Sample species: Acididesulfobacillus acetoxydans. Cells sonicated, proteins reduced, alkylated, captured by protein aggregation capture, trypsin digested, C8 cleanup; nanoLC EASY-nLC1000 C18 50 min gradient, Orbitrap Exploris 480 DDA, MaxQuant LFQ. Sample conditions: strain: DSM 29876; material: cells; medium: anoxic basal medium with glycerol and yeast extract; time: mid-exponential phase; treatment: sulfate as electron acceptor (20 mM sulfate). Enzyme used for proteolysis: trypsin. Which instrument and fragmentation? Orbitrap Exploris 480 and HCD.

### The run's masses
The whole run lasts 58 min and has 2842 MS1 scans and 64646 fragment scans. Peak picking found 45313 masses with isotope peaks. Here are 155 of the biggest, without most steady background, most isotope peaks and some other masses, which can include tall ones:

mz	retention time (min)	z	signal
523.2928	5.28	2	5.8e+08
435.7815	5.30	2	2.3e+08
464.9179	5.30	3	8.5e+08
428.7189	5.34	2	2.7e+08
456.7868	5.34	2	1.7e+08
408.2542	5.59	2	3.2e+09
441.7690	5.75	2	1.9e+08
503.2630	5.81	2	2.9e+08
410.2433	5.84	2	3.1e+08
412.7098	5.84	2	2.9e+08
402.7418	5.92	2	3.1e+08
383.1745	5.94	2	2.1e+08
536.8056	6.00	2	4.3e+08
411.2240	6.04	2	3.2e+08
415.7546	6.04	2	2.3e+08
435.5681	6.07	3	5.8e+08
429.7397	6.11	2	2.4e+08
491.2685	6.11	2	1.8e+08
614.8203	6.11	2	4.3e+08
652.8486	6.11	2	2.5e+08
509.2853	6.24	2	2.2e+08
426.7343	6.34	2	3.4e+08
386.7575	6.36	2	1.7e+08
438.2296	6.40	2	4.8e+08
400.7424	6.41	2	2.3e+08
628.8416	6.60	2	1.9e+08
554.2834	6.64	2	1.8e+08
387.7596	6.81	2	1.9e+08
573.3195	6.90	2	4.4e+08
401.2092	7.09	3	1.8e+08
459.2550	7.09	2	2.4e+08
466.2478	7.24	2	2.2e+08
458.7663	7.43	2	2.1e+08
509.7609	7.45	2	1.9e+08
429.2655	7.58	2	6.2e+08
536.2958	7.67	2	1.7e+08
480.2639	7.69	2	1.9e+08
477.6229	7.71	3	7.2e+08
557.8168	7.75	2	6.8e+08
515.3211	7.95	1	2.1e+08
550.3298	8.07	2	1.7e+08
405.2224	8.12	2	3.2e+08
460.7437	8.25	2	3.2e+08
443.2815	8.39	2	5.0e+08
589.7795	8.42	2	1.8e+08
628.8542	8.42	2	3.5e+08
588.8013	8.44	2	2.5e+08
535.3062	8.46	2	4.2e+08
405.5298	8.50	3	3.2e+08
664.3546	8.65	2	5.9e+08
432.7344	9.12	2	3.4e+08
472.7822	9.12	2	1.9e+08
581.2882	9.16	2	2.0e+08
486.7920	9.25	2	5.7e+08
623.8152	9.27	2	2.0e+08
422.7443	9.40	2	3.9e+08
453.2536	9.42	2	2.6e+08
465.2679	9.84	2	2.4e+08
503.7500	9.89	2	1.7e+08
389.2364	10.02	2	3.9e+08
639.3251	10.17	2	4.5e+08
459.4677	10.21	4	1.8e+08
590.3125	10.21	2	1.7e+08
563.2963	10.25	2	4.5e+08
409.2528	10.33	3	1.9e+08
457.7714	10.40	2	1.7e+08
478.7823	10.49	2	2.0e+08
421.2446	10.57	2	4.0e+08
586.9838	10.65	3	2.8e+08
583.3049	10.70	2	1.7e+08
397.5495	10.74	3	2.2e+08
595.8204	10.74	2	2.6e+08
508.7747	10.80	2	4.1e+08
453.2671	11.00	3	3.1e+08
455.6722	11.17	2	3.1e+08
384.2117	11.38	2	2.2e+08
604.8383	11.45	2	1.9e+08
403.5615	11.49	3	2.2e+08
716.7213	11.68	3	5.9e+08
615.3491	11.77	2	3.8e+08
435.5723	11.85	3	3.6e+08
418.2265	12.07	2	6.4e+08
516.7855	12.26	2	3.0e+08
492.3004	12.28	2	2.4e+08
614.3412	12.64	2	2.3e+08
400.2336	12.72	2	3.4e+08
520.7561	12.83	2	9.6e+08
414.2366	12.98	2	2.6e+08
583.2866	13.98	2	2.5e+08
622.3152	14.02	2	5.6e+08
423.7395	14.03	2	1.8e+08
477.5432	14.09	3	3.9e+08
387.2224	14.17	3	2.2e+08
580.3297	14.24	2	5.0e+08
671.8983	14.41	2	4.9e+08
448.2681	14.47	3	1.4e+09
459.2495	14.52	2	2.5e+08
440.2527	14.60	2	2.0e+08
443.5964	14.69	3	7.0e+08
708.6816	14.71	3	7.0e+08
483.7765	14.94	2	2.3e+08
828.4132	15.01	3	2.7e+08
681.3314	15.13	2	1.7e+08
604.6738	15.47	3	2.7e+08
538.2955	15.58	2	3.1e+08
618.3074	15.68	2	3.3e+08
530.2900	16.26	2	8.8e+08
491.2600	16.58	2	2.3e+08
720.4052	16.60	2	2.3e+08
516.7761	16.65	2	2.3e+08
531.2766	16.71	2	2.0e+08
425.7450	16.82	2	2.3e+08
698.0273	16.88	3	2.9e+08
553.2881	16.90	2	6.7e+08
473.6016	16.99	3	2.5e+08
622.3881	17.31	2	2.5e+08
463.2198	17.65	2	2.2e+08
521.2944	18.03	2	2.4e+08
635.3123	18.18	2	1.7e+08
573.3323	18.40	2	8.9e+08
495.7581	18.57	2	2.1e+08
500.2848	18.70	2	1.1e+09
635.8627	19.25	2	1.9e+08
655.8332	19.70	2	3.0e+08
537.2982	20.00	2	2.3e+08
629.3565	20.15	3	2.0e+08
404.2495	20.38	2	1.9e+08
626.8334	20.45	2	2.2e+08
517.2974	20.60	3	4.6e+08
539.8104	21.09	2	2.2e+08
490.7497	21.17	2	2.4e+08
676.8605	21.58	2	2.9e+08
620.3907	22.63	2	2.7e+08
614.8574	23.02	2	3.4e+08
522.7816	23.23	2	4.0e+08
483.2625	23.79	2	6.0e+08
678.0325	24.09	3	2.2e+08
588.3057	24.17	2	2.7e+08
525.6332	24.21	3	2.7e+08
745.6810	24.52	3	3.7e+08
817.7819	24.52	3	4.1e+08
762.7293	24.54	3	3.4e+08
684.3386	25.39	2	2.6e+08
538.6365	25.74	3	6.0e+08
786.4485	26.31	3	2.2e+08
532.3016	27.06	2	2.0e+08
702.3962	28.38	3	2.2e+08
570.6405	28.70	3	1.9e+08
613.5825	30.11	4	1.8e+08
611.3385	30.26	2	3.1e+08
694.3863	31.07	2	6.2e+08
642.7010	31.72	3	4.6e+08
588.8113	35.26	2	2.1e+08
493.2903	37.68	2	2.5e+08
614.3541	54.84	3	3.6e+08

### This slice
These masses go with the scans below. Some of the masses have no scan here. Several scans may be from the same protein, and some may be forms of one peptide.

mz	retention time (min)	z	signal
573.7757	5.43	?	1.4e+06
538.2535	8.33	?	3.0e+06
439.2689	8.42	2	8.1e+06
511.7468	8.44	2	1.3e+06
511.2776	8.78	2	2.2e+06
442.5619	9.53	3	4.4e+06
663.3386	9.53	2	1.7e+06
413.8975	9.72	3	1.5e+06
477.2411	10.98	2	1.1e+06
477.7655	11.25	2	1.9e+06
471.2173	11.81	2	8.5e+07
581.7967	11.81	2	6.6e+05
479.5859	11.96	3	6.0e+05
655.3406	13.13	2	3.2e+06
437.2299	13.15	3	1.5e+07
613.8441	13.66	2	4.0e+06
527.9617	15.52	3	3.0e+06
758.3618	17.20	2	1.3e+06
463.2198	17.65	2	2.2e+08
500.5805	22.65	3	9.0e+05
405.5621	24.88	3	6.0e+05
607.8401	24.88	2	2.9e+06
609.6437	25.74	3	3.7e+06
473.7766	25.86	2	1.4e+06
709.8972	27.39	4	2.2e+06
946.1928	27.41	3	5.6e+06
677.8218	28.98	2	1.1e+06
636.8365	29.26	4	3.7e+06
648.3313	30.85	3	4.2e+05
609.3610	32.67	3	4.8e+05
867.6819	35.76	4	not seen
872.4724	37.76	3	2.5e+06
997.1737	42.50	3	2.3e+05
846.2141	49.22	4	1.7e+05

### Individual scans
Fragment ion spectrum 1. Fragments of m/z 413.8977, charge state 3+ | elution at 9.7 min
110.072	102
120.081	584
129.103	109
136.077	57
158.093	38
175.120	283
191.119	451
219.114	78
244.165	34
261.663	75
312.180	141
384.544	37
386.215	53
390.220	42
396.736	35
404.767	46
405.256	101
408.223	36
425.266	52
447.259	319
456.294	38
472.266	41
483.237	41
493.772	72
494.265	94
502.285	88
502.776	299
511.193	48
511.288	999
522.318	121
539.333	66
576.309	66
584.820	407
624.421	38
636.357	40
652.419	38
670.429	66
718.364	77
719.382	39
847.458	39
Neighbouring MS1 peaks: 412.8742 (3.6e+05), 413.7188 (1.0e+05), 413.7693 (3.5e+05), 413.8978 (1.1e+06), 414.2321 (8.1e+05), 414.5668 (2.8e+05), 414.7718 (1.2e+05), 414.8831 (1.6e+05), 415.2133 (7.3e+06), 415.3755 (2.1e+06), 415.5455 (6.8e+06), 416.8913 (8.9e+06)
Matched peaks: 175.120 y1; 312.180 y2; 425.266 y3; 522.318 y4; 261.663 y4^2; 636.357 y5; 396.736 y6^2; 447.259 y7^2; 511.288 y8^2; 584.820 y9^2; 390.220 y9^3; 219.114 b2; 718.364 b6; 158.093 y1-NH3; 502.285 y8-H2O^2; 502.776 y8-NH3^2; 576.309 y9-NH3^2; 191.119 a2; 408.223 precursor-NH3^3; 386.215 int. QTR; 110.072 imm H; 120.081 imm F
Likeliest peptide: AFQTRNPLHR 99%

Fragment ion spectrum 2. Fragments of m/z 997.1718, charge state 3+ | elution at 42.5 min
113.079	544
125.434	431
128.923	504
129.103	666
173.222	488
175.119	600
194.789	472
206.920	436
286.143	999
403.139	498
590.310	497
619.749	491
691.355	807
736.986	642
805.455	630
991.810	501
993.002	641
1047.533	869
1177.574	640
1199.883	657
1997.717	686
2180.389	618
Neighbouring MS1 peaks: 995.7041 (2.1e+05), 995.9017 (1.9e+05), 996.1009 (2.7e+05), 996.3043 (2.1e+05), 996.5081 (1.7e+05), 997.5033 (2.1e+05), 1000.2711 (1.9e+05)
Matched peaks: nothing assigned
Likeliest peptide: no peptide assigned

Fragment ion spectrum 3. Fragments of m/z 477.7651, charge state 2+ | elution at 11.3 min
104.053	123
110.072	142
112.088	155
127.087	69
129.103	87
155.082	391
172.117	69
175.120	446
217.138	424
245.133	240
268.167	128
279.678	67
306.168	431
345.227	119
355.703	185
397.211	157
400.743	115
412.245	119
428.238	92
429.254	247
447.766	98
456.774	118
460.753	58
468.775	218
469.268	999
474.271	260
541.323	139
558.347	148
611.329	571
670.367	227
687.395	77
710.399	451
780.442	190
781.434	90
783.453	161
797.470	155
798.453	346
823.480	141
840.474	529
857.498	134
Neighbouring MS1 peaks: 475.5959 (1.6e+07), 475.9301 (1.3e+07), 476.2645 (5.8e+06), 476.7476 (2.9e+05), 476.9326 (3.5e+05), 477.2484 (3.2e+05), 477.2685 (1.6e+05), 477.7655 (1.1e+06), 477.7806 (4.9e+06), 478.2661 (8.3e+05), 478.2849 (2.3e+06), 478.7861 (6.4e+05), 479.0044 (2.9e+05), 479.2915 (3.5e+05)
Matched peaks: 175.120 y1; 345.227 y3; 474.271 y4; 611.329 y5; 306.168 y5^2; 710.399 y6; 355.703 y6^2; 823.480 y7; 412.245 y7^2; 245.133 b2; 217.138 a2; 104.053 imm M; 110.072 imm H; 112.088 imm R-NH3
Likeliest peptide: MLVHEGLR 99%

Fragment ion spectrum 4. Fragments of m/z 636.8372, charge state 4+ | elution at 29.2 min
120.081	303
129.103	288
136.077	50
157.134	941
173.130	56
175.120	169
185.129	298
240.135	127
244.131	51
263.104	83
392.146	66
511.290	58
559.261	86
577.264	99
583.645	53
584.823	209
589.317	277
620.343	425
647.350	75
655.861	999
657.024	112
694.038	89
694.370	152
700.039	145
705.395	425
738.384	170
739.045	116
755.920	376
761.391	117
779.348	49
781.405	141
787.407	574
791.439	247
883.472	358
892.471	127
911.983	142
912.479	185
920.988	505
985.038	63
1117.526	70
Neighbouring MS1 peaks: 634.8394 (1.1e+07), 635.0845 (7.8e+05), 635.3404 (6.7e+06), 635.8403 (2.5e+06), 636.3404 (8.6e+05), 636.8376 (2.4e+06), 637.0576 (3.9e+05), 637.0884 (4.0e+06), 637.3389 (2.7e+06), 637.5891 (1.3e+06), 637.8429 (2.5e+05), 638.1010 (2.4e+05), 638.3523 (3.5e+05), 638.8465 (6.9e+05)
Compared with scan 1, this peptide measures about 1304.65 Da heavier. Recurring here: scan 1's y1, y8^2 and y9^2.
Matched peaks: 175.120 y1; 511.290 y8^2; 584.823 y9^2; 620.343 y10^2; 655.861 y11^2; 705.395 y12^2; 755.920 y13^2; 791.439 y14^2; 892.471 y15^2; 920.988 y16^2; 985.038 y17^2; 657.024 y17^3; 700.039 y18^3; 738.384 y19^3; 787.407 y20^3; 185.129 b2; 761.391 b7; 647.350 y11-NH3^2; 883.472 y15-H2O^2; 911.983 y16-H2O^2; 912.479 y16-NH3^2; 157.134 a2; 263.104 int. FD; 392.146 int. FDE; 120.081 imm F
Likeliest peptide: ALFDEKGW[+15.9949]ATVAAFQTRNPLHR 90%

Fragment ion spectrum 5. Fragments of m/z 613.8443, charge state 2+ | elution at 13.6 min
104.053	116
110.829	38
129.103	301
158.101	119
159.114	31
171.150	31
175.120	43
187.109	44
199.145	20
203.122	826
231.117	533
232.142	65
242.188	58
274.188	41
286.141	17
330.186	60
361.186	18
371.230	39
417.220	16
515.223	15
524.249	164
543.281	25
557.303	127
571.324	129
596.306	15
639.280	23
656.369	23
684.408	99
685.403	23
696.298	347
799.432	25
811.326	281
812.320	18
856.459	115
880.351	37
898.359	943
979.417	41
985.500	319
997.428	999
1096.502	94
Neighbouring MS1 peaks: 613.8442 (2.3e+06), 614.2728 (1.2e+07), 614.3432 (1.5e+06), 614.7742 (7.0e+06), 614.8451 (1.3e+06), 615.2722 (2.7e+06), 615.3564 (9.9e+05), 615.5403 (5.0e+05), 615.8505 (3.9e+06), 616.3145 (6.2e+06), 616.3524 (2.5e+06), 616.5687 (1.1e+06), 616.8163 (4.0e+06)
Matched peaks: 175.120 y1; 274.188 y2; 571.324 y5; 684.408 y6; 799.432 y7; 856.459 y8; 985.500 y9; 557.303 y10^2; 242.188 b2; 371.230 b3; 543.281 b5; 656.369 b6
Likeliest peptide: LKEGDIPAEVR 99%
Likely also present: MVVSDGDYEGR (2+), giving 231.117 b2; 232.142 y2; 330.186 b3; 361.186 y3; 417.220 b4; 524.249 y4; 639.280 y5; 696.298 y6; 811.326 y7; 898.359 y8; 997.428 y9; 1096.502 y10

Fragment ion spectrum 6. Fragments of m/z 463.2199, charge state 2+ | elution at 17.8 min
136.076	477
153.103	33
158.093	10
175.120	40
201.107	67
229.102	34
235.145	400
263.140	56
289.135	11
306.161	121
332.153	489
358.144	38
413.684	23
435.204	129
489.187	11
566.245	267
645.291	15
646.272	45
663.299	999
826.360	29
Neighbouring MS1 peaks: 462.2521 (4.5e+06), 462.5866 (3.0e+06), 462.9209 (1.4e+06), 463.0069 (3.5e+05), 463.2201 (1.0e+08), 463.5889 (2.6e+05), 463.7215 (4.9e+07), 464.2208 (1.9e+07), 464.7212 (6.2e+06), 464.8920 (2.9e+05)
Matched peaks: 175.120 y1; 306.161 y2; 435.204 y3; 566.245 y4; 663.299 y5; 332.153 y5^2; 826.360 y6; 413.684 y6^2; 263.140 b2; 158.093 y1-NH3; 289.135 y2-NH3; 645.291 y5-H2O; 646.272 y5-NH3; 235.145 a2; 201.107 int. PM-CO; 229.102 int. PM; 358.144 int. PME; 489.187 int. PMEM; 136.076 imm Y
Likeliest peptide: VYPMEMR 99%

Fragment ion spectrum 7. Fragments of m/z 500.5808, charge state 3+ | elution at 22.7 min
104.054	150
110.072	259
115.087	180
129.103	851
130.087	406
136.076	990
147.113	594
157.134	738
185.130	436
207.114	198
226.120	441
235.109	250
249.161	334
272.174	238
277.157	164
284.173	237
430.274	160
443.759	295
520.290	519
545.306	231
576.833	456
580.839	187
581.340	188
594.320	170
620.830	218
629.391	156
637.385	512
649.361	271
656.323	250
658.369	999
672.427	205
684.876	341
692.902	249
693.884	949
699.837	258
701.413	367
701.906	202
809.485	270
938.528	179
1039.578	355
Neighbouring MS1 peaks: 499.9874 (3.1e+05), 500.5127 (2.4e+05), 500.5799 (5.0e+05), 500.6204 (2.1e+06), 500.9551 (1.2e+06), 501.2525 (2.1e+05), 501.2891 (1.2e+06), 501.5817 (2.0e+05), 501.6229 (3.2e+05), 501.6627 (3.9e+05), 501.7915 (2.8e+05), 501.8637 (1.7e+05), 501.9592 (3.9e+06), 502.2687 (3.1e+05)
Matched peaks: 656.323 y10^2; 699.837 y11^2; 104.054 imm M; 136.076 imm Y
Likeliest peptide: TSVMRVYPMEMR 60%

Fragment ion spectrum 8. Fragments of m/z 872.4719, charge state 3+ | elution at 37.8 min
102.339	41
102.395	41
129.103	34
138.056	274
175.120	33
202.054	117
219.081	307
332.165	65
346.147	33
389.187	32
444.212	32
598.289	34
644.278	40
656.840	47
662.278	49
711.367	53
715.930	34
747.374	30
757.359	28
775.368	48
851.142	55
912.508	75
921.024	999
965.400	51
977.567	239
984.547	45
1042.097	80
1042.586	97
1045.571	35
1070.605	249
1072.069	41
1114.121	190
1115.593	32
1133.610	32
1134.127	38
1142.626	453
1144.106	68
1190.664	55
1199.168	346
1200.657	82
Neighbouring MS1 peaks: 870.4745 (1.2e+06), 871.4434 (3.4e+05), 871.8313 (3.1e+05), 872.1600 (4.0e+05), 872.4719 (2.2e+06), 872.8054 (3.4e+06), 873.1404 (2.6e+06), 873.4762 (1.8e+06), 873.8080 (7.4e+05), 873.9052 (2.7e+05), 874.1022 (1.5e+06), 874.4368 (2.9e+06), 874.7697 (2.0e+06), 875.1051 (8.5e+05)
Matched peaks: 175.120 y1; 715.930 y12^2; 921.024 y16^2; 977.567 y17^2; 1042.097 y18^2; 1070.605 y19^2; 1114.121 y20^2; 1142.626 y21^2; 1199.168 y22^2; 219.081 b2; 332.165 b3; 389.187 b4; 662.278 b7; 775.368 b8; 912.508 y16-NH3^2; 1133.610 y21-H2O^2; 1134.127 y21-NH3^2; 1190.664 y22-NH3^2; 598.289 b7-CH4SO; 644.278 b7-H2O; 711.367 b8-CH4SO; 757.359 b8-H2O; 747.374 a8; 851.142 precursor-CH4SO^3
Likeliest peptide: AM[+15.9949]LGSGELPPSEFSRAEVLQILVR 90%

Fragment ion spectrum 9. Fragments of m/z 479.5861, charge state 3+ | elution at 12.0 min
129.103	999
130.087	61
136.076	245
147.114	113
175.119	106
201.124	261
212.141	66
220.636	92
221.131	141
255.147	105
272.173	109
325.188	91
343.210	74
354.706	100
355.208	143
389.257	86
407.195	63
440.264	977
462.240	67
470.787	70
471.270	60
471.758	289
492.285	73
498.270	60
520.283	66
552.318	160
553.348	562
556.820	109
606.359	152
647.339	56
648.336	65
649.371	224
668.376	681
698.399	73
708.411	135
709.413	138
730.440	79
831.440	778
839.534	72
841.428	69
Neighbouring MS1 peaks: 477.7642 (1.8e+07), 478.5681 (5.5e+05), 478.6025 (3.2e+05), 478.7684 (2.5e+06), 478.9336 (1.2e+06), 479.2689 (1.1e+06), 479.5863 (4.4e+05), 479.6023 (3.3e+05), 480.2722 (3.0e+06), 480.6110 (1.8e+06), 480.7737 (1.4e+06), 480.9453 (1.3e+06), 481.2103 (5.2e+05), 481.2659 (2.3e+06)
Matched peaks: 175.119 y1; 389.257 y3; 552.318 y4; 649.371 y5; 325.188 y5^2; 136.076 imm Y
Likeliest peptide: KIEDTNSPYITR 90%
Likely also present: M[+15.9949]KISKYDLPAPR (3+), giving 272.173 y2; 343.210 y3; 440.264 y4; 553.348 y5; 668.376 y6; 831.440 y7

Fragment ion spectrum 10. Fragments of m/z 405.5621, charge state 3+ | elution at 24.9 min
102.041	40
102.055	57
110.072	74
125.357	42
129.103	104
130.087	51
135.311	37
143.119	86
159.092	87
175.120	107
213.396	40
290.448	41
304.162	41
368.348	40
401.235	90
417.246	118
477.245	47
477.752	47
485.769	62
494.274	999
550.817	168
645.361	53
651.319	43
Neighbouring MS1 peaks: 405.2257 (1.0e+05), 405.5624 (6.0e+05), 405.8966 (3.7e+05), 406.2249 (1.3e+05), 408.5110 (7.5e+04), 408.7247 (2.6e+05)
Matched peaks: 175.120 y1; 304.162 y2; 417.246 y3; 645.361 y5; 401.235 y6^2; 494.274 y7^2; 550.817 y8^2; 485.769 y7-NH3^2; 102.055 imm E; 159.092 imm W
Likeliest peptide: GGIWREVLER 99%

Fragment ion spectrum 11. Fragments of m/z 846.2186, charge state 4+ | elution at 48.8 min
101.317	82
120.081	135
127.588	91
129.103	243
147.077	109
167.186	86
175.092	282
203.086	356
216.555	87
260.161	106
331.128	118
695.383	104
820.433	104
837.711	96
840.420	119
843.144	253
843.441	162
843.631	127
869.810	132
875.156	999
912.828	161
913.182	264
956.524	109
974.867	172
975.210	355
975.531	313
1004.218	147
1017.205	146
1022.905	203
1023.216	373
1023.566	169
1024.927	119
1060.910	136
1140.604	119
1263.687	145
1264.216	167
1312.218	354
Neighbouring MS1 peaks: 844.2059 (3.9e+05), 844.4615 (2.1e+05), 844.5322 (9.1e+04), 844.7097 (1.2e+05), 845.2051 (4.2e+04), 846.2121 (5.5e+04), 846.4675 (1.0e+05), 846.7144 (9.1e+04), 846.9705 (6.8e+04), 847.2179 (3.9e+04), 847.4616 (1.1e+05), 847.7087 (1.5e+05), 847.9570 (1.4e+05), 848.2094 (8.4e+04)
Matched peaks: 147.077 y1; 260.161 y2; 1263.687 y21^2; 1312.218 y22^2; 875.156 y22^3; 974.867 y25^3; 203.086 b2; 175.092 a2; 331.128 int. GSGE; 120.081 imm F
Likeliest peptide: AMLGSGELPPSEFSRAEVLQILVRYYKSLQ 60%

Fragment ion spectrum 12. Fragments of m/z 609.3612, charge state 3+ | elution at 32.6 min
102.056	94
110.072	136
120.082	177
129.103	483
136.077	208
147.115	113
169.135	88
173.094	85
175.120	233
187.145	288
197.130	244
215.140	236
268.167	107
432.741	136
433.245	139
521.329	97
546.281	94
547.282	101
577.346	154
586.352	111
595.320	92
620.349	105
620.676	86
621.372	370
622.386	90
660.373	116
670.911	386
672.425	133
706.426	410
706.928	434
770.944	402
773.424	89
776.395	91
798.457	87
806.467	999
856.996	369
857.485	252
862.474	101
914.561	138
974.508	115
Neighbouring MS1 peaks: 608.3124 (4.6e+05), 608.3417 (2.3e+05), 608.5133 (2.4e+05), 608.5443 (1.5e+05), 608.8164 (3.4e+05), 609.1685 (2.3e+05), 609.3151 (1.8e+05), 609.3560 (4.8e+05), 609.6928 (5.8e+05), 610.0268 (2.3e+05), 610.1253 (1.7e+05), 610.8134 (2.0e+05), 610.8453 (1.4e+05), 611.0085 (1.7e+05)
Matched peaks: 175.120 y1; 521.329 y9^2; 621.372 y11^2; 670.911 y12^2; 706.426 y13^2; 770.944 y14^2; 806.467 y15^2; 856.996 y16^2; 215.140 b2; 577.346 y10-NH3^2; 197.130 b2-H2O; 268.167 b3-H2O; 187.145 a2; 173.094 int. TA; 102.056 imm E; 706.928 y13^2 iso1
Likeliest peptide: LTAEAVAEELGILRGKR 99%

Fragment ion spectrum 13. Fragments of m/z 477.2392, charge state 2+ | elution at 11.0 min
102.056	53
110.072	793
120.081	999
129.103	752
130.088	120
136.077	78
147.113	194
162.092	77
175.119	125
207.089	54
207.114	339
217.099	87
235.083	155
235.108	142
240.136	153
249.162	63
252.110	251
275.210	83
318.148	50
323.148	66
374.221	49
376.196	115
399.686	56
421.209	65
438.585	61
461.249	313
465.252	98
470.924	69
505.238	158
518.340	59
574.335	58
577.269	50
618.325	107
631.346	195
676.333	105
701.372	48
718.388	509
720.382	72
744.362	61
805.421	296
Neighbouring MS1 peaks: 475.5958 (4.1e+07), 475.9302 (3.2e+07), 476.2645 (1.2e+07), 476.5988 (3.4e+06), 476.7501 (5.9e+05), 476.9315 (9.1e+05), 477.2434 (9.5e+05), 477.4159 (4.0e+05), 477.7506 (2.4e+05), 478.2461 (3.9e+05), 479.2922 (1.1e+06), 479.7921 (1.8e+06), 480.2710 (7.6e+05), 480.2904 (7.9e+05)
Matched peaks: 175.119 y1; 376.196 y4; 505.238 y5; 618.325 y6; 235.108 b2; 217.099 b2-H2O; 318.148 b3-H2O; 207.114 a2; 102.056 imm E; 120.081 imm F
Likeliest peptide: FSTLEGGSR 99%
Likely also present: FSSGLSAQR (2+), giving 461.249 y4; 574.335 y5; 718.388 y7; 805.421 y8

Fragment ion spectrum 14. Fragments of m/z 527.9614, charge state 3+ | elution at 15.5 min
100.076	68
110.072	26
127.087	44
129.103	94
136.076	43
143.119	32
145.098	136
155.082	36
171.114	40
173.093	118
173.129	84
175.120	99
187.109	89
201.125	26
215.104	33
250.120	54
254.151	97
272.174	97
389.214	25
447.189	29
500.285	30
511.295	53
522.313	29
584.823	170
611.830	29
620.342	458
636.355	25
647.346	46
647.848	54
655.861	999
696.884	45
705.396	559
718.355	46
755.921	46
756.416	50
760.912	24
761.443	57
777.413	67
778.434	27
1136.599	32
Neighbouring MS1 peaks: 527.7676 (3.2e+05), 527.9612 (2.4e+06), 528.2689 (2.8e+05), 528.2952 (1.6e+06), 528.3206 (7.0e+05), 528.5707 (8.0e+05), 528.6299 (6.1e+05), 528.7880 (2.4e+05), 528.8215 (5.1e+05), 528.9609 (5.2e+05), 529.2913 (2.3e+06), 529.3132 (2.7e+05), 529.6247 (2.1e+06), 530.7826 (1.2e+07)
Against scan 1, this peptide measures about 342.19 Da heavier. Recurring here: scan 1's y1, y4, y5, y8^2 and y9^2.
Matched peaks: 175.120 y1; 522.313 y4; 636.355 y5; 511.295 y8^2; 584.823 y9^2; 620.342 y10^2; 655.861 y11^2; 705.396 y12^2; 755.921 y13^2; 173.093 b2; 611.830 y10-NH3^2; 647.346 y11-NH3^2; 696.884 y12-NH3^2; 155.082 b2-H2O; 254.151 b3-H2O; 145.098 a2; 143.119 int. VA-CO; 171.114 int. VA; 173.129 int. TV-CO; 201.125 int. TV; 110.072 imm H; 647.848 y11-NH3^2 iso1; 756.416 y13^2 iso1
Likeliest peptide: ATVAAFQTRNPLHR 99%

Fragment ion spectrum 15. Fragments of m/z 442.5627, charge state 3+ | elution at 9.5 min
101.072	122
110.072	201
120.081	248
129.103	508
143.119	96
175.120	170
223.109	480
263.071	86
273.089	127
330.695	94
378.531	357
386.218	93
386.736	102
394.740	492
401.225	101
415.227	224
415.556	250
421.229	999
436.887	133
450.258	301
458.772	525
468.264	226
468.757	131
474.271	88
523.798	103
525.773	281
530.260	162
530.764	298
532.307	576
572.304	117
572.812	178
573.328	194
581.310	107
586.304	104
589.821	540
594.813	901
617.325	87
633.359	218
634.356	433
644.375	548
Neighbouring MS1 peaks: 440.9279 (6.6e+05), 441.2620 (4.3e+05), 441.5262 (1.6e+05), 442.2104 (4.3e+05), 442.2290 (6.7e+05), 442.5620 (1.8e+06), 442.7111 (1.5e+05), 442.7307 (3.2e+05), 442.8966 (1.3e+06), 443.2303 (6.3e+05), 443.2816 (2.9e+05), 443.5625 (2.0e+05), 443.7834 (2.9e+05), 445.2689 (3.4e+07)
Matched peaks: 394.740 y6^2; 458.772 y7^2; 532.307 y8^2; 589.821 y9^2; 263.071 b2; 129.103 y1-H2O; 450.258 y7-NH3^2; 523.798 y8-NH3^2; 581.310 y9-NH3^2; 421.229 precursor-CH4SO^3; 436.887 precursor-NH3^3; 101.072 imm Q; 120.081 imm F
Likeliest peptide: M[+15.9949]DFQSRLERK 90%

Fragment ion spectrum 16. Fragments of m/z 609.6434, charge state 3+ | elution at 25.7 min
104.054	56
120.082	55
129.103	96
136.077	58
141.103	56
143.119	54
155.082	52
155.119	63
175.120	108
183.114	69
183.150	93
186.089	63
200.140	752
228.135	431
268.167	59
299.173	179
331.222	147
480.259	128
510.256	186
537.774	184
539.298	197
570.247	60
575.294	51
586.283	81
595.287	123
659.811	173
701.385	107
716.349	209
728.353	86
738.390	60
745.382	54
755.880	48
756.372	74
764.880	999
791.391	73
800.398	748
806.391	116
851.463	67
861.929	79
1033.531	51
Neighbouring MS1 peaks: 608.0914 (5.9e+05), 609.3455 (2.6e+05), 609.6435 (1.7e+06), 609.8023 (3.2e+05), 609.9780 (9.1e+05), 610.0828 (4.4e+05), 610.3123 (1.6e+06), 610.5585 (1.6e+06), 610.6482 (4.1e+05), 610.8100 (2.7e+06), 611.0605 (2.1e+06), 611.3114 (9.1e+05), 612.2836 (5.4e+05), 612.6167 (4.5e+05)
Matched peaks: 175.120 y1; 331.222 y2; 745.382 y6; 480.259 y8^2; 537.774 y9^2; 595.287 y10^2; 659.811 y11^2; 716.349 y12^2; 764.880 y13^2; 510.256 y13^3; 800.398 y14^2; 228.135 b2; 299.173 b3; 728.353 y6-NH3; 586.283 y10-H2O^2; 755.880 y13-H2O^2; 756.372 y13-NH3^2; 791.391 y14-H2O^2; 200.140 a2; 570.247 int. PLEDD; 104.054 imm M
Likeliest peptide: NIAPLEDDLTPMADRR 99%

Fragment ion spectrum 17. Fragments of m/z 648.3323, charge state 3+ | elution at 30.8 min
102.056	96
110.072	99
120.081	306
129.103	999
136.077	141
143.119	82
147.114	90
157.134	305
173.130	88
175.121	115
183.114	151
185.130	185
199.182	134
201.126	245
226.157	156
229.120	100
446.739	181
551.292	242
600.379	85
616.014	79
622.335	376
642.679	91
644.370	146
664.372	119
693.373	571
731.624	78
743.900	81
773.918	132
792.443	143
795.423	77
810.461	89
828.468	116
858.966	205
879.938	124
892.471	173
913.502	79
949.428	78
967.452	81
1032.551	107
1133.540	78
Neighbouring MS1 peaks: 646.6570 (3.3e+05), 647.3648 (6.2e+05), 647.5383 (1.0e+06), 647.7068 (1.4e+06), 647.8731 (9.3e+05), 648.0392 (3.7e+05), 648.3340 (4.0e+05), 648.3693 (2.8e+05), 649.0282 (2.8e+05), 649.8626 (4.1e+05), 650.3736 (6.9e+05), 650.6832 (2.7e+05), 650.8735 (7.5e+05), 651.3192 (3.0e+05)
Matched peaks: 175.121 y1; 551.292 y4; 622.335 y5; 693.373 y6; 792.443 y7; 879.938 y15^2; 185.130 b2; 1133.540 b10-H2O; 157.134 a2; 102.056 imm E; 120.081 imm F
Likeliest peptide: ALFDEKGW[+31.9898]ATVAAFQTR 35%

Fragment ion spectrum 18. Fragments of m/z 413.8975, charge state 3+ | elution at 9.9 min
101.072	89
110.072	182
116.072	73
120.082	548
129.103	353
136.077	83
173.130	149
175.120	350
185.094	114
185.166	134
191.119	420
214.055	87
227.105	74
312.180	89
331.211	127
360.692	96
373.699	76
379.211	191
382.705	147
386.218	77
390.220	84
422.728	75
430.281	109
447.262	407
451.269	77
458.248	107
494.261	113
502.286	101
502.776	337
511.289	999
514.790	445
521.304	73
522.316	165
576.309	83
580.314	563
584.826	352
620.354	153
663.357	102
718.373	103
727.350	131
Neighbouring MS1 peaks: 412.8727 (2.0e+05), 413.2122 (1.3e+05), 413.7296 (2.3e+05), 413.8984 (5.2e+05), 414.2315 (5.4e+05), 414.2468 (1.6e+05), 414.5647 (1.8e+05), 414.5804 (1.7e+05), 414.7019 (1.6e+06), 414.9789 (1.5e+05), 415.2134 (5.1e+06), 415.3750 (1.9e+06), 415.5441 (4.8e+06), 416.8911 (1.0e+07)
Same precursor as scan 1 and at about the same time. Shared peaks include that scan's b6, y1, y2, y4, y7^2, y8^2, y9^2 and y9^3.
Matched peaks: 175.120 y1; 312.180 y2; 522.316 y4; 447.262 y7^2; 511.289 y8^2; 584.826 y9^2; 390.220 y9^3; 718.373 b6; 502.286 y8-H2O^2; 502.776 y8-NH3^2; 576.309 y9-NH3^2; 191.119 a2; 386.218 int. QTR; 101.072 imm Q; 110.072 imm H; 120.082 imm F
Likeliest peptide: AFQTRNPLHR 99%

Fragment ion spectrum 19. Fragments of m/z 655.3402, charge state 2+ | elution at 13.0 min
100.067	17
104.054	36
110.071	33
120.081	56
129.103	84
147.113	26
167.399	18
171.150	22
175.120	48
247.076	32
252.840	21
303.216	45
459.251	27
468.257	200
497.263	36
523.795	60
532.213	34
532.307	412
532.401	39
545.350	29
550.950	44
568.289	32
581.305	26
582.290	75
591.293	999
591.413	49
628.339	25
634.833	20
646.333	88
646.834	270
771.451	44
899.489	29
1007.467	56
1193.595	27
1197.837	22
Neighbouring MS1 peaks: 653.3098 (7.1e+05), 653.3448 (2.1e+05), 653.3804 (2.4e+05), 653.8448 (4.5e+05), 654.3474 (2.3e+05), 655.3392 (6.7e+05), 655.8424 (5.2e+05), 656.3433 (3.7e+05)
Matched peaks: 147.113 y1; 303.216 y2; 532.307 y8^2; 247.076 b2; 1007.467 b8; 582.290 b9^2; 129.103 y1-H2O; 771.451 y6-NH3; 523.795 y8-NH3^2; 581.305 y9-NH3^2; 646.333 precursor-H2O^2; 646.834 precursor-NH3^2; 104.054 imm M; 120.081 imm F
Likeliest peptide: MDFQSRLERK 90%

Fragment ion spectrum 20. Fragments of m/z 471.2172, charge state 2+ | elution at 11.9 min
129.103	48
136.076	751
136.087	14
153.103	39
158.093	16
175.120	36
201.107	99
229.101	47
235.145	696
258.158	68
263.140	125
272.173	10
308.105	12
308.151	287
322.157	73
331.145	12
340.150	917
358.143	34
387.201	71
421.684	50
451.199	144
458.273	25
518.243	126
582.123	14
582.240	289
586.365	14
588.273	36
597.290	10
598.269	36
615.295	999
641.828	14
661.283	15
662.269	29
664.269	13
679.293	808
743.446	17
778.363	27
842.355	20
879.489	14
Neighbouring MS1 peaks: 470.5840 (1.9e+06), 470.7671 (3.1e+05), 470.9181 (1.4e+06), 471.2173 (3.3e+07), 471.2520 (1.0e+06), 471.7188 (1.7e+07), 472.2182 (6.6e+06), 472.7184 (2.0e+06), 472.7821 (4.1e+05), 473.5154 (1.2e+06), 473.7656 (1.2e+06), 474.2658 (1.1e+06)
Compared with scan 6, this peptide measures about 15.99 Da heavier. Shared peaks include scan 6's b2 and y1. Moved by the same mass, divided by the ion's charge: that scan's y2 to 322.157, y3 to 451.199, y4 to 582.240, y5 to 679.293, y5^2 to 340.150.
Matched peaks: 175.120 y1; 322.157 y2; 451.199 y3; 582.240 y4; 679.293 y5; 340.150 y5^2; 842.355 y6; 421.684 y6^2; 263.140 b2; 158.093 y1-NH3; 258.158 y2-CH4SO; 387.201 y3-CH4SO; 518.243 y4-CH4SO; 615.295 y5-CH4SO; 661.283 y5-H2O; 662.269 y5-NH3; 308.151 y5-CH4SO^2; 331.145 y5-H2O^2; 778.363 y6-CH4SO; 235.145 a2; 201.107 int. PM-CO; 229.101 int. PM; 358.143 int. PME; 136.076 imm Y
Likeliest peptide: VYPMEM[+15.9949]R 99%

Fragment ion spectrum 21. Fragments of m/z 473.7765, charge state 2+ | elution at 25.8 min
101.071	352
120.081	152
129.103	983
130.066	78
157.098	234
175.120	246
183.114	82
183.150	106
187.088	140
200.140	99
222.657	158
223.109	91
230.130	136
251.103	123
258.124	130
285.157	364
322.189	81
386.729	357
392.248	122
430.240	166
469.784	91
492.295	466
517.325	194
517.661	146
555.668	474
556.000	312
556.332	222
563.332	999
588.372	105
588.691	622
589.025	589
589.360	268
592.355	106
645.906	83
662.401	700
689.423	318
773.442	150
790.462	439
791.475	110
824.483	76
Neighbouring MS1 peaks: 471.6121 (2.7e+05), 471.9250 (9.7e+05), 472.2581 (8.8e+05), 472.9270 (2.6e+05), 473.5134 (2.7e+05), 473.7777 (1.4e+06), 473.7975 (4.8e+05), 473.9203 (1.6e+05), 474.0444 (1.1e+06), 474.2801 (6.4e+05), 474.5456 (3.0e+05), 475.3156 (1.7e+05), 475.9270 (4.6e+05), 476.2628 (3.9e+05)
Matched peaks: 175.120 y1; 322.189 y2; 492.295 y4; 563.332 y5; 662.401 y6; 790.462 y7; 157.098 b2; 285.157 b3; 129.103 a2; 101.071 imm Q; 120.081 imm F
Likeliest peptide: GVQVAGLFR 90%

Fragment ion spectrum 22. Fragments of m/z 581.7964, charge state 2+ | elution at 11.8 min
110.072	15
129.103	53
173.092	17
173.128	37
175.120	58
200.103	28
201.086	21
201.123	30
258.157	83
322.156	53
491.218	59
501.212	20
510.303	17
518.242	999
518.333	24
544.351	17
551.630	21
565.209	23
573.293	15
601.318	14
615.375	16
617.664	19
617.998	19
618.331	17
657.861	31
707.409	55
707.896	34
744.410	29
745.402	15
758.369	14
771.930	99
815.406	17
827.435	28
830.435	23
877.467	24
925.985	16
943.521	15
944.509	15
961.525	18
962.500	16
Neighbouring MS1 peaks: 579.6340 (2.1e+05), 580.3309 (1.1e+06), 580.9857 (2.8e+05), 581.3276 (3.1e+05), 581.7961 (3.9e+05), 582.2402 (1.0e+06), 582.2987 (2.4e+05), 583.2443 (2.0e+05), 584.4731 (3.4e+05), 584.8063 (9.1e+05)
Matched peaks: 544.351 y6; 615.375 y7; 962.500 y10; 201.086 b2; 129.103 y1-H2O; 173.092 a2
Likeliest peptide: AEAM[+15.9949]EAGLAGVK 90%

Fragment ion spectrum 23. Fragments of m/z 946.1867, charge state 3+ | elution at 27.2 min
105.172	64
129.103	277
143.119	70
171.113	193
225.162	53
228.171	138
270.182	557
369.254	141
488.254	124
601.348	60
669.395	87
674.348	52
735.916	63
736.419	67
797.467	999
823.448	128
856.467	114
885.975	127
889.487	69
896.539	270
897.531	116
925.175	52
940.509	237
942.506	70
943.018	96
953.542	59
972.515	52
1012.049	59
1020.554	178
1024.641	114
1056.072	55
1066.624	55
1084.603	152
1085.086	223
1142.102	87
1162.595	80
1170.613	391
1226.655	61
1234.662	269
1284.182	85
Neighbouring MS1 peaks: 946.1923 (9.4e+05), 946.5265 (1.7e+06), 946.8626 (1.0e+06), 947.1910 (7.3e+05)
Matched peaks: 488.254 y5; 601.348 y6; 896.539 y9; 1024.641 y10; 735.916 y14^2; 885.975 y17^2; 942.506 y18^2; 1056.072 y21^2; 1084.603 y22^2; 1142.102 y23^2; 1170.613 y24^2; 1234.662 y25^2; 1284.182 y26^2; 856.467 y26^3; 889.487 y27^3; 171.113 b2; 270.182 b3; 369.254 b4; 669.395 b7; 797.467 b9; 953.542 b11; 1066.624 b12; 1020.554 b21^2; 1012.049 b21-NH3^2; 143.119 a2; 940.509 precursor-NH3^3; 228.171 int. VK; 736.419 y14^2 iso1
Likeliest peptide: AVVVKGDGAGVLGQDANNFKVPVINAAGR 99%

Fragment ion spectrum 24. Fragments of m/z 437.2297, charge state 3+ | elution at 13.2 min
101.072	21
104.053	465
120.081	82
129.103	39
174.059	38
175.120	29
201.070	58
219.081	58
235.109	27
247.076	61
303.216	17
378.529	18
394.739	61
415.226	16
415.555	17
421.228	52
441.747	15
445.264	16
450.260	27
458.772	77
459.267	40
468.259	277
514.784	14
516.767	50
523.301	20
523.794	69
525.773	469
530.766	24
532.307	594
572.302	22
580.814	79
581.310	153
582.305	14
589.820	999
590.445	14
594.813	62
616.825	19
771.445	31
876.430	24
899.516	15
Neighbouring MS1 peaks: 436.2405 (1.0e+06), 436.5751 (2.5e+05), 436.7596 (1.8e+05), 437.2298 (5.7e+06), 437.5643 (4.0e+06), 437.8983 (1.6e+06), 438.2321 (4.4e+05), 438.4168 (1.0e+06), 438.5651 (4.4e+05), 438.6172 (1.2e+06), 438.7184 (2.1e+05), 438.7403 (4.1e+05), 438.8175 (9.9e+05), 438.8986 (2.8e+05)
The same neutral mass as scan 19, in a different charge state and at about the same time. Recurring here: scan 19's b2, y2 and y8^2.
Matched peaks: 303.216 y2; 394.739 y6^2; 458.772 y7^2; 532.307 y8^2; 589.820 y9^2; 247.076 b2; 129.103 y1-H2O; 771.445 y6-NH3; 899.516 y7-NH3; 450.260 y7-NH3^2; 523.301 y8-H2O^2; 523.794 y8-NH3^2; 580.814 y9-H2O^2; 581.310 y9-NH3^2; 219.081 a2; 101.072 imm Q; 104.053 imm M; 120.081 imm F
Likeliest peptide: MDFQSRLERK 99%

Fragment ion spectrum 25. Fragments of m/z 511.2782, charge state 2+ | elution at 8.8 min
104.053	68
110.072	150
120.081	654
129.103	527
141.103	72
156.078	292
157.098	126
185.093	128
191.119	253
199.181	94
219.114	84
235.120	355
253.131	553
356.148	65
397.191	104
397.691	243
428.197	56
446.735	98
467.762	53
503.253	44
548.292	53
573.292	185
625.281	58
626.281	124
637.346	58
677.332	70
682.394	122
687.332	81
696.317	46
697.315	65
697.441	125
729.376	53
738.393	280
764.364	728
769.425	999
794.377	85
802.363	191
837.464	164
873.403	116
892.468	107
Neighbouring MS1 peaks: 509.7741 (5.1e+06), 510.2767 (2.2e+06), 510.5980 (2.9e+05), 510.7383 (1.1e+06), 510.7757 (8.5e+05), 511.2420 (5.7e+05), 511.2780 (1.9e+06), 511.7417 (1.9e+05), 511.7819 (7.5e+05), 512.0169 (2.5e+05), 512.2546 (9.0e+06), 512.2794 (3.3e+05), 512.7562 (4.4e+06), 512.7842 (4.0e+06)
Matched peaks: 156.078 y1; 253.131 y2; 637.346 y5; 738.393 y6; 837.464 y7; 467.762 y8^2; 185.093 b2; 769.425 b7; 235.120 y2-H2O; 157.098 a2; 682.394 int. PVTLRD; 110.072 imm H
Likeliest peptide: SPVTLRDPH 99%

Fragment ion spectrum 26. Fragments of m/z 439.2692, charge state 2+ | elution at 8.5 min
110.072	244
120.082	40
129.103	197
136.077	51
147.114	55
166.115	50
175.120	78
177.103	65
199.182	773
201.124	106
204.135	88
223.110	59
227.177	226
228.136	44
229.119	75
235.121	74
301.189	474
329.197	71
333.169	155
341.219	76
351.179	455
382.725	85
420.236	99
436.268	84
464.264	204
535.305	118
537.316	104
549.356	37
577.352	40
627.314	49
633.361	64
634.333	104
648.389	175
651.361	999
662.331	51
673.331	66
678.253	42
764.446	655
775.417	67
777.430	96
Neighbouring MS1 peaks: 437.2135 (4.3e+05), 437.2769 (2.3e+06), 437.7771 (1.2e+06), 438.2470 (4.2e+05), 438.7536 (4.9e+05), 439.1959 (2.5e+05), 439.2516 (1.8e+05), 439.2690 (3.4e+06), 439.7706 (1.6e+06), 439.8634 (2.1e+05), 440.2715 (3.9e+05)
Matched peaks: 147.114 y1; 204.135 y2; 301.189 y3; 537.316 y5; 651.361 y6; 764.446 y7; 382.725 y7^2; 227.177 b2; 341.219 b3; 577.352 b5; 129.103 y1-H2O; 420.236 y4-H2O; 634.333 y6-NH3; 199.182 a2; 549.356 a5; 228.136 int. LN; 235.121 int. HP; 351.179 int. NVH; 464.264 int. LNVH; 110.072 imm H
Likeliest peptide: ILNVHPGK 99%

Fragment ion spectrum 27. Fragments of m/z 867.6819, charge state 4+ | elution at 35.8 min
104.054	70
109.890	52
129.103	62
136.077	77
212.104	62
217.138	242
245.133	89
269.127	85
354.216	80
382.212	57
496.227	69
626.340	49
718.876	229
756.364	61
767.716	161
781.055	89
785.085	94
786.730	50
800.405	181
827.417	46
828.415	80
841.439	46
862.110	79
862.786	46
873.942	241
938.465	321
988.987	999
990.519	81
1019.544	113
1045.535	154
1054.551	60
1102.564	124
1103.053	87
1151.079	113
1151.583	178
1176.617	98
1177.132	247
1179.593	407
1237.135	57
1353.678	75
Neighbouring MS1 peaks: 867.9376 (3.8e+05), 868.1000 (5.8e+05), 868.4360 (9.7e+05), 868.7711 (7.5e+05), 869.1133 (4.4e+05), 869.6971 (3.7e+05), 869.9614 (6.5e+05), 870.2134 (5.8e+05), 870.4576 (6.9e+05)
Matched peaks: 756.364 y7; 827.417 y8; 990.519 y19^2; 1054.551 y21^2; 1176.617 y23^2; 828.415 y24^3; 1045.535 y21-H2O^2; 104.054 imm M; 136.077 imm Y
Likeliest peptide: YSTIGWNYMPFAGGSVIHPHLQALAGPEPSNR 60%

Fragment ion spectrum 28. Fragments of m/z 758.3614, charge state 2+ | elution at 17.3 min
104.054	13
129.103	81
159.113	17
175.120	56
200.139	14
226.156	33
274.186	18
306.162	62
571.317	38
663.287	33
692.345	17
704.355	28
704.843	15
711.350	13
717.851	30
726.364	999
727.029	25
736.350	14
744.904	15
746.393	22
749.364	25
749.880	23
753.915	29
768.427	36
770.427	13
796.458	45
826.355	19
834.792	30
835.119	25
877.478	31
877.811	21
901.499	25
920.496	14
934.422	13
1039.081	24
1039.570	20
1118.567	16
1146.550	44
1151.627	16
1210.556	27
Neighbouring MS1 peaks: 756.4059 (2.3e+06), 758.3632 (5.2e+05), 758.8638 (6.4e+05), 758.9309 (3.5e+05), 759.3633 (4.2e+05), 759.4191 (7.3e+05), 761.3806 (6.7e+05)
Compared with scan 6, this peptide measures about 590.28 Da heavier. Shared peaks include scan 6's y1, y2, y5 and y6.
Matched peaks: 175.120 y1; 306.162 y2; 663.287 y5; 826.355 y6; 1210.556 b10; 1146.550 b10-CH4SO; 749.364 precursor-H2O^2; 104.054 imm M
Likeliest peptide: TSVM[+15.9949]RVYPMEMR 90%

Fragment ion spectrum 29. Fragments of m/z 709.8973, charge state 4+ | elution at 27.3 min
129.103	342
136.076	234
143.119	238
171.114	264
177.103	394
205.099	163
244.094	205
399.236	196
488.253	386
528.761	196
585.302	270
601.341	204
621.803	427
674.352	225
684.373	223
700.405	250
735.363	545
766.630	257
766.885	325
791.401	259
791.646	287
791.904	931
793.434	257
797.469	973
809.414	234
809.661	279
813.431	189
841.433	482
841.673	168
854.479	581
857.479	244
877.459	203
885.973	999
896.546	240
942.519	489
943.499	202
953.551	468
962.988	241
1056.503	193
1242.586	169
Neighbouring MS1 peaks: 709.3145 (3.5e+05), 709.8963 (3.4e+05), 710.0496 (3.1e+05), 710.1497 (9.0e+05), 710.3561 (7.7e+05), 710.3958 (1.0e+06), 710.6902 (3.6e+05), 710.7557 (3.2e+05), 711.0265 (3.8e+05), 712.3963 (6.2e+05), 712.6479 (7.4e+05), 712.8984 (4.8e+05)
The same neutral mass as scan 23, in a different charge state and at about the same time. Recurring here: that scan's b2, b11, y5, y6, y9, y17^2 and y18^2.
Matched peaks: 488.253 y5; 601.341 y6; 700.405 y7; 797.469 y8; 896.546 y9; 793.434 y15^2; 885.973 y17^2; 942.519 y18^2; 171.114 b2; 399.236 b9^2; 854.479 b10; 953.551 b11; 877.459 y17-NH3^2; 143.119 a2; 244.094 int. QD
Likeliest peptide: AVVVKGDGAGVLGQDANNFKVPVINAAGR 90%

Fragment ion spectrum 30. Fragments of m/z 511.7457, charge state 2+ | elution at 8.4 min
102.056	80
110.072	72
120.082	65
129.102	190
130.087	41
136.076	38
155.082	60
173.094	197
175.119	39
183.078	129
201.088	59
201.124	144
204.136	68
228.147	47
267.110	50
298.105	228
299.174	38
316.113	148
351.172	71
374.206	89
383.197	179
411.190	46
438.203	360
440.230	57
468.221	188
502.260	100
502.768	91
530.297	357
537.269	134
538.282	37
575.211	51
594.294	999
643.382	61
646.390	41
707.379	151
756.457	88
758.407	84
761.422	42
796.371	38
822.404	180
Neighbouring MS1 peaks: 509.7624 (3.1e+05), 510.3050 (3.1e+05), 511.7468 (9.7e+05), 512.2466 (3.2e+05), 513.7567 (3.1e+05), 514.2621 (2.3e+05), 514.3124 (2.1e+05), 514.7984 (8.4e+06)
Matched peaks: 204.136 y2; 351.172 y3; 438.203 y4; 537.269 y5; 594.294 y6; 707.379 y7; 822.404 y8; 201.088 b2; 316.113 b3; 129.102 y1-H2O; 130.087 y1-NH3; 374.206 y4-CH4SO; 530.297 y6-CH4SO; 643.382 y7-CH4SO; 758.407 y8-CH4SO; 183.078 b2-H2O; 298.105 b3-H2O; 411.190 b4-H2O; 102.056 a1; 173.094 a2
Likeliest peptide: EADIGVSM[+15.9949]GK 99%

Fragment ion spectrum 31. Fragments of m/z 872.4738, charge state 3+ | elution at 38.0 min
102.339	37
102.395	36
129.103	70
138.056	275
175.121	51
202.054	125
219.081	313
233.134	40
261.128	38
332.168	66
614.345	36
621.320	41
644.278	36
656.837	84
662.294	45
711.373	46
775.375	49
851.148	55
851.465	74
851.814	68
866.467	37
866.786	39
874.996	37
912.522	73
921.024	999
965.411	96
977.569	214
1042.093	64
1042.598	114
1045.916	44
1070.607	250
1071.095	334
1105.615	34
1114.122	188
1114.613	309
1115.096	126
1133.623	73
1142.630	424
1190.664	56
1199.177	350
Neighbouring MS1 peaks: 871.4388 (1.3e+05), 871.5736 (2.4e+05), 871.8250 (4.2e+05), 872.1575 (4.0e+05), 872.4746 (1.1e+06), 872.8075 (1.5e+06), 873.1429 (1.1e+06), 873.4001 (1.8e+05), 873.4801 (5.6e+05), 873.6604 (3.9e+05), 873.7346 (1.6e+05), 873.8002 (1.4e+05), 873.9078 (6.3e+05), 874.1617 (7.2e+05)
The same precursor as scan 8 and at about the same time. Shared peaks include scan 8's y1, y16^2, y17^2, y18^2, y19^2, y20^2, y21^2 and y22^2.
Matched peaks: 175.121 y1; 921.024 y16^2; 977.569 y17^2; 1042.093 y18^2; 1070.607 y19^2; 1114.122 y20^2; 1142.630 y21^2; 1199.177 y22^2; 219.081 b2; 332.168 b3; 662.294 b7; 775.375 b8; 912.522 y16-NH3^2; 1105.615 y20-NH3^2; 1133.623 y21-H2O^2; 1190.664 y22-NH3^2; 644.278 b7-H2O; 711.373 b8-CH4SO; 851.148 precursor-CH4SO^3; 866.467 precursor-H2O^3; 233.134 int. M[+15.9949]L-CO; 261.128 int. M[+15.9949]L; 1042.598 y18^2 iso1
Likeliest peptide: AM[+15.9949]LGSGELPPSEFSRAEVLQILVR 90%

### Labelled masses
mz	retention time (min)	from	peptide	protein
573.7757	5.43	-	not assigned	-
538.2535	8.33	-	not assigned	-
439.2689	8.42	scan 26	ILNVHPGK	P-type Ca(2+) transporter (A0A8S0W547)
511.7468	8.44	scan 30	EADIGVSM[+15.9949]GK	P-type Ca(2+) transporter (A0A8S0W547)
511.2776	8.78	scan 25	SPVTLRDPH	Uncharacterized protein (A0A8S0W8L4)
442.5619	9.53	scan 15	M[+15.9949]DFQSRLERK	Ferredoxin hydrogenase (A0A8S0WEJ3)
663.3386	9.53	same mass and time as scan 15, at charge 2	M[+15.9949]DFQSRLERK	Ferredoxin hydrogenase (A0A8S0WEJ3)
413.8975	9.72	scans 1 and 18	AFQTRNPLHR	sat
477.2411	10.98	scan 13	FSTLEGGSR	Beta-lactamase domain-containing protein (A0A8S0W320)
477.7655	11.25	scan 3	MLVHEGLR	Beta-lactamase domain-containing protein (A0A8S0W320)
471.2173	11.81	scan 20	VYPMEM[+15.9949]R	sat
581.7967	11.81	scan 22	AEAM[+15.9949]EAGLAGVK	Methyltetrahydrofolate:corrinoid/iron-sulfur protein methyltransferase (A0A8S0W2D1)
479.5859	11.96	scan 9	KIEDTNSPYITR	Molybdopterin molybdenumtransferase (A0A8S0W7M0)
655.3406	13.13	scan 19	MDFQSRLERK	Ferredoxin hydrogenase (A0A8S0WEJ3)
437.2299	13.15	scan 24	MDFQSRLERK	Ferredoxin hydrogenase (A0A8S0WEJ3)
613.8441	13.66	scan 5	LKEGDIPAEVR	sat
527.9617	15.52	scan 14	ATVAAFQTRNPLHR	sat
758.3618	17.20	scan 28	TSVM[+15.9949]RVYPMEMR	sat
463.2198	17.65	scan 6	VYPMEMR	sat
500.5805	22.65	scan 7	TSVMRVYPMEMR (uncertain)	sat, if the peptide is right
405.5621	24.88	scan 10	GGIWREVLER	P-type Ca(2+) transporter (A0A8S0W547)
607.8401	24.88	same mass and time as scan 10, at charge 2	GGIWREVLER	P-type Ca(2+) transporter (A0A8S0W547)
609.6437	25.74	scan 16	NIAPLEDDLTPMADRR	P-type Ca(2+) transporter (A0A8S0W547)
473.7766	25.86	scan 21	GVQVAGLFR	P-type Ca(2+) transporter (A0A8S0W547)
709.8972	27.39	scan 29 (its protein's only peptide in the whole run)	AVVVKGDGAGVLGQDANNFKVPVINAAGR	YkuS family protein (A0A8S0XBI4) (rests on one peptide)
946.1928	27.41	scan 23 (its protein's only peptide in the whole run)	AVVVKGDGAGVLGQDANNFKVPVINAAGR	YkuS family protein (A0A8S0XBI4) (rests on one peptide)
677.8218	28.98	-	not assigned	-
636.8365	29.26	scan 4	ALFDEKGW[+15.9949]ATVAAFQTRNPLHR	sat
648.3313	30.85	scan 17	ALFDEKGW[+31.9898]ATVAAFQTR (only a guess)	sat, if the peptide is right
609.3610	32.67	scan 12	LTAEAVAEELGILRGKR	P-type Ca(2+) transporter (A0A8S0W547)
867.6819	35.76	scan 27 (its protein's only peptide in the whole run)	YSTIGWNYMPFAGGSVIHPHLQALAGPEPSNR (uncertain)	Galactose-1-phosphate uridylyltransferase-like protein (A0A8S0X3Z2), if the peptide is right (rests on one peptide)
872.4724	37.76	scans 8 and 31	AM[+15.9949]LGSGELPPSEFSRAEVLQILVR	sat
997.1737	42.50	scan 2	not assigned	-
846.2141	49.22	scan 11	AMLGSGELPPSEFSRAEVLQILVRYYKSLQ (uncertain)	sat, if the peptide is right

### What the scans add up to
- Scans 1, 4, 5, 6, 8, 14, 18, 20, 28 and 31: 7 peptides of Sulfate adenylyltransferase (sat, A0A8S0WL52). These scans cover residues 184-205, 230-240, 256-267 and 361-384 of its 390 residues. Scans 7, 11 and 17 may belong here too.
- Scans 3 and 13: 2 peptides of Beta-lactamase domain-containing protein (DEACI_1881, A0A8S0W320). These scans cover residues 1-8 and 150-158 of its 323 residues.
- Scans 10, 12, 16, 21, 26 and 30: 6 peptides of P-type Ca(2+) transporter (DEACI_0138, A0A8S0W547). These scans cover residues 36-43, 197-212, 414-422, 448-457, 593-609 and 673-682 of its 930 residues.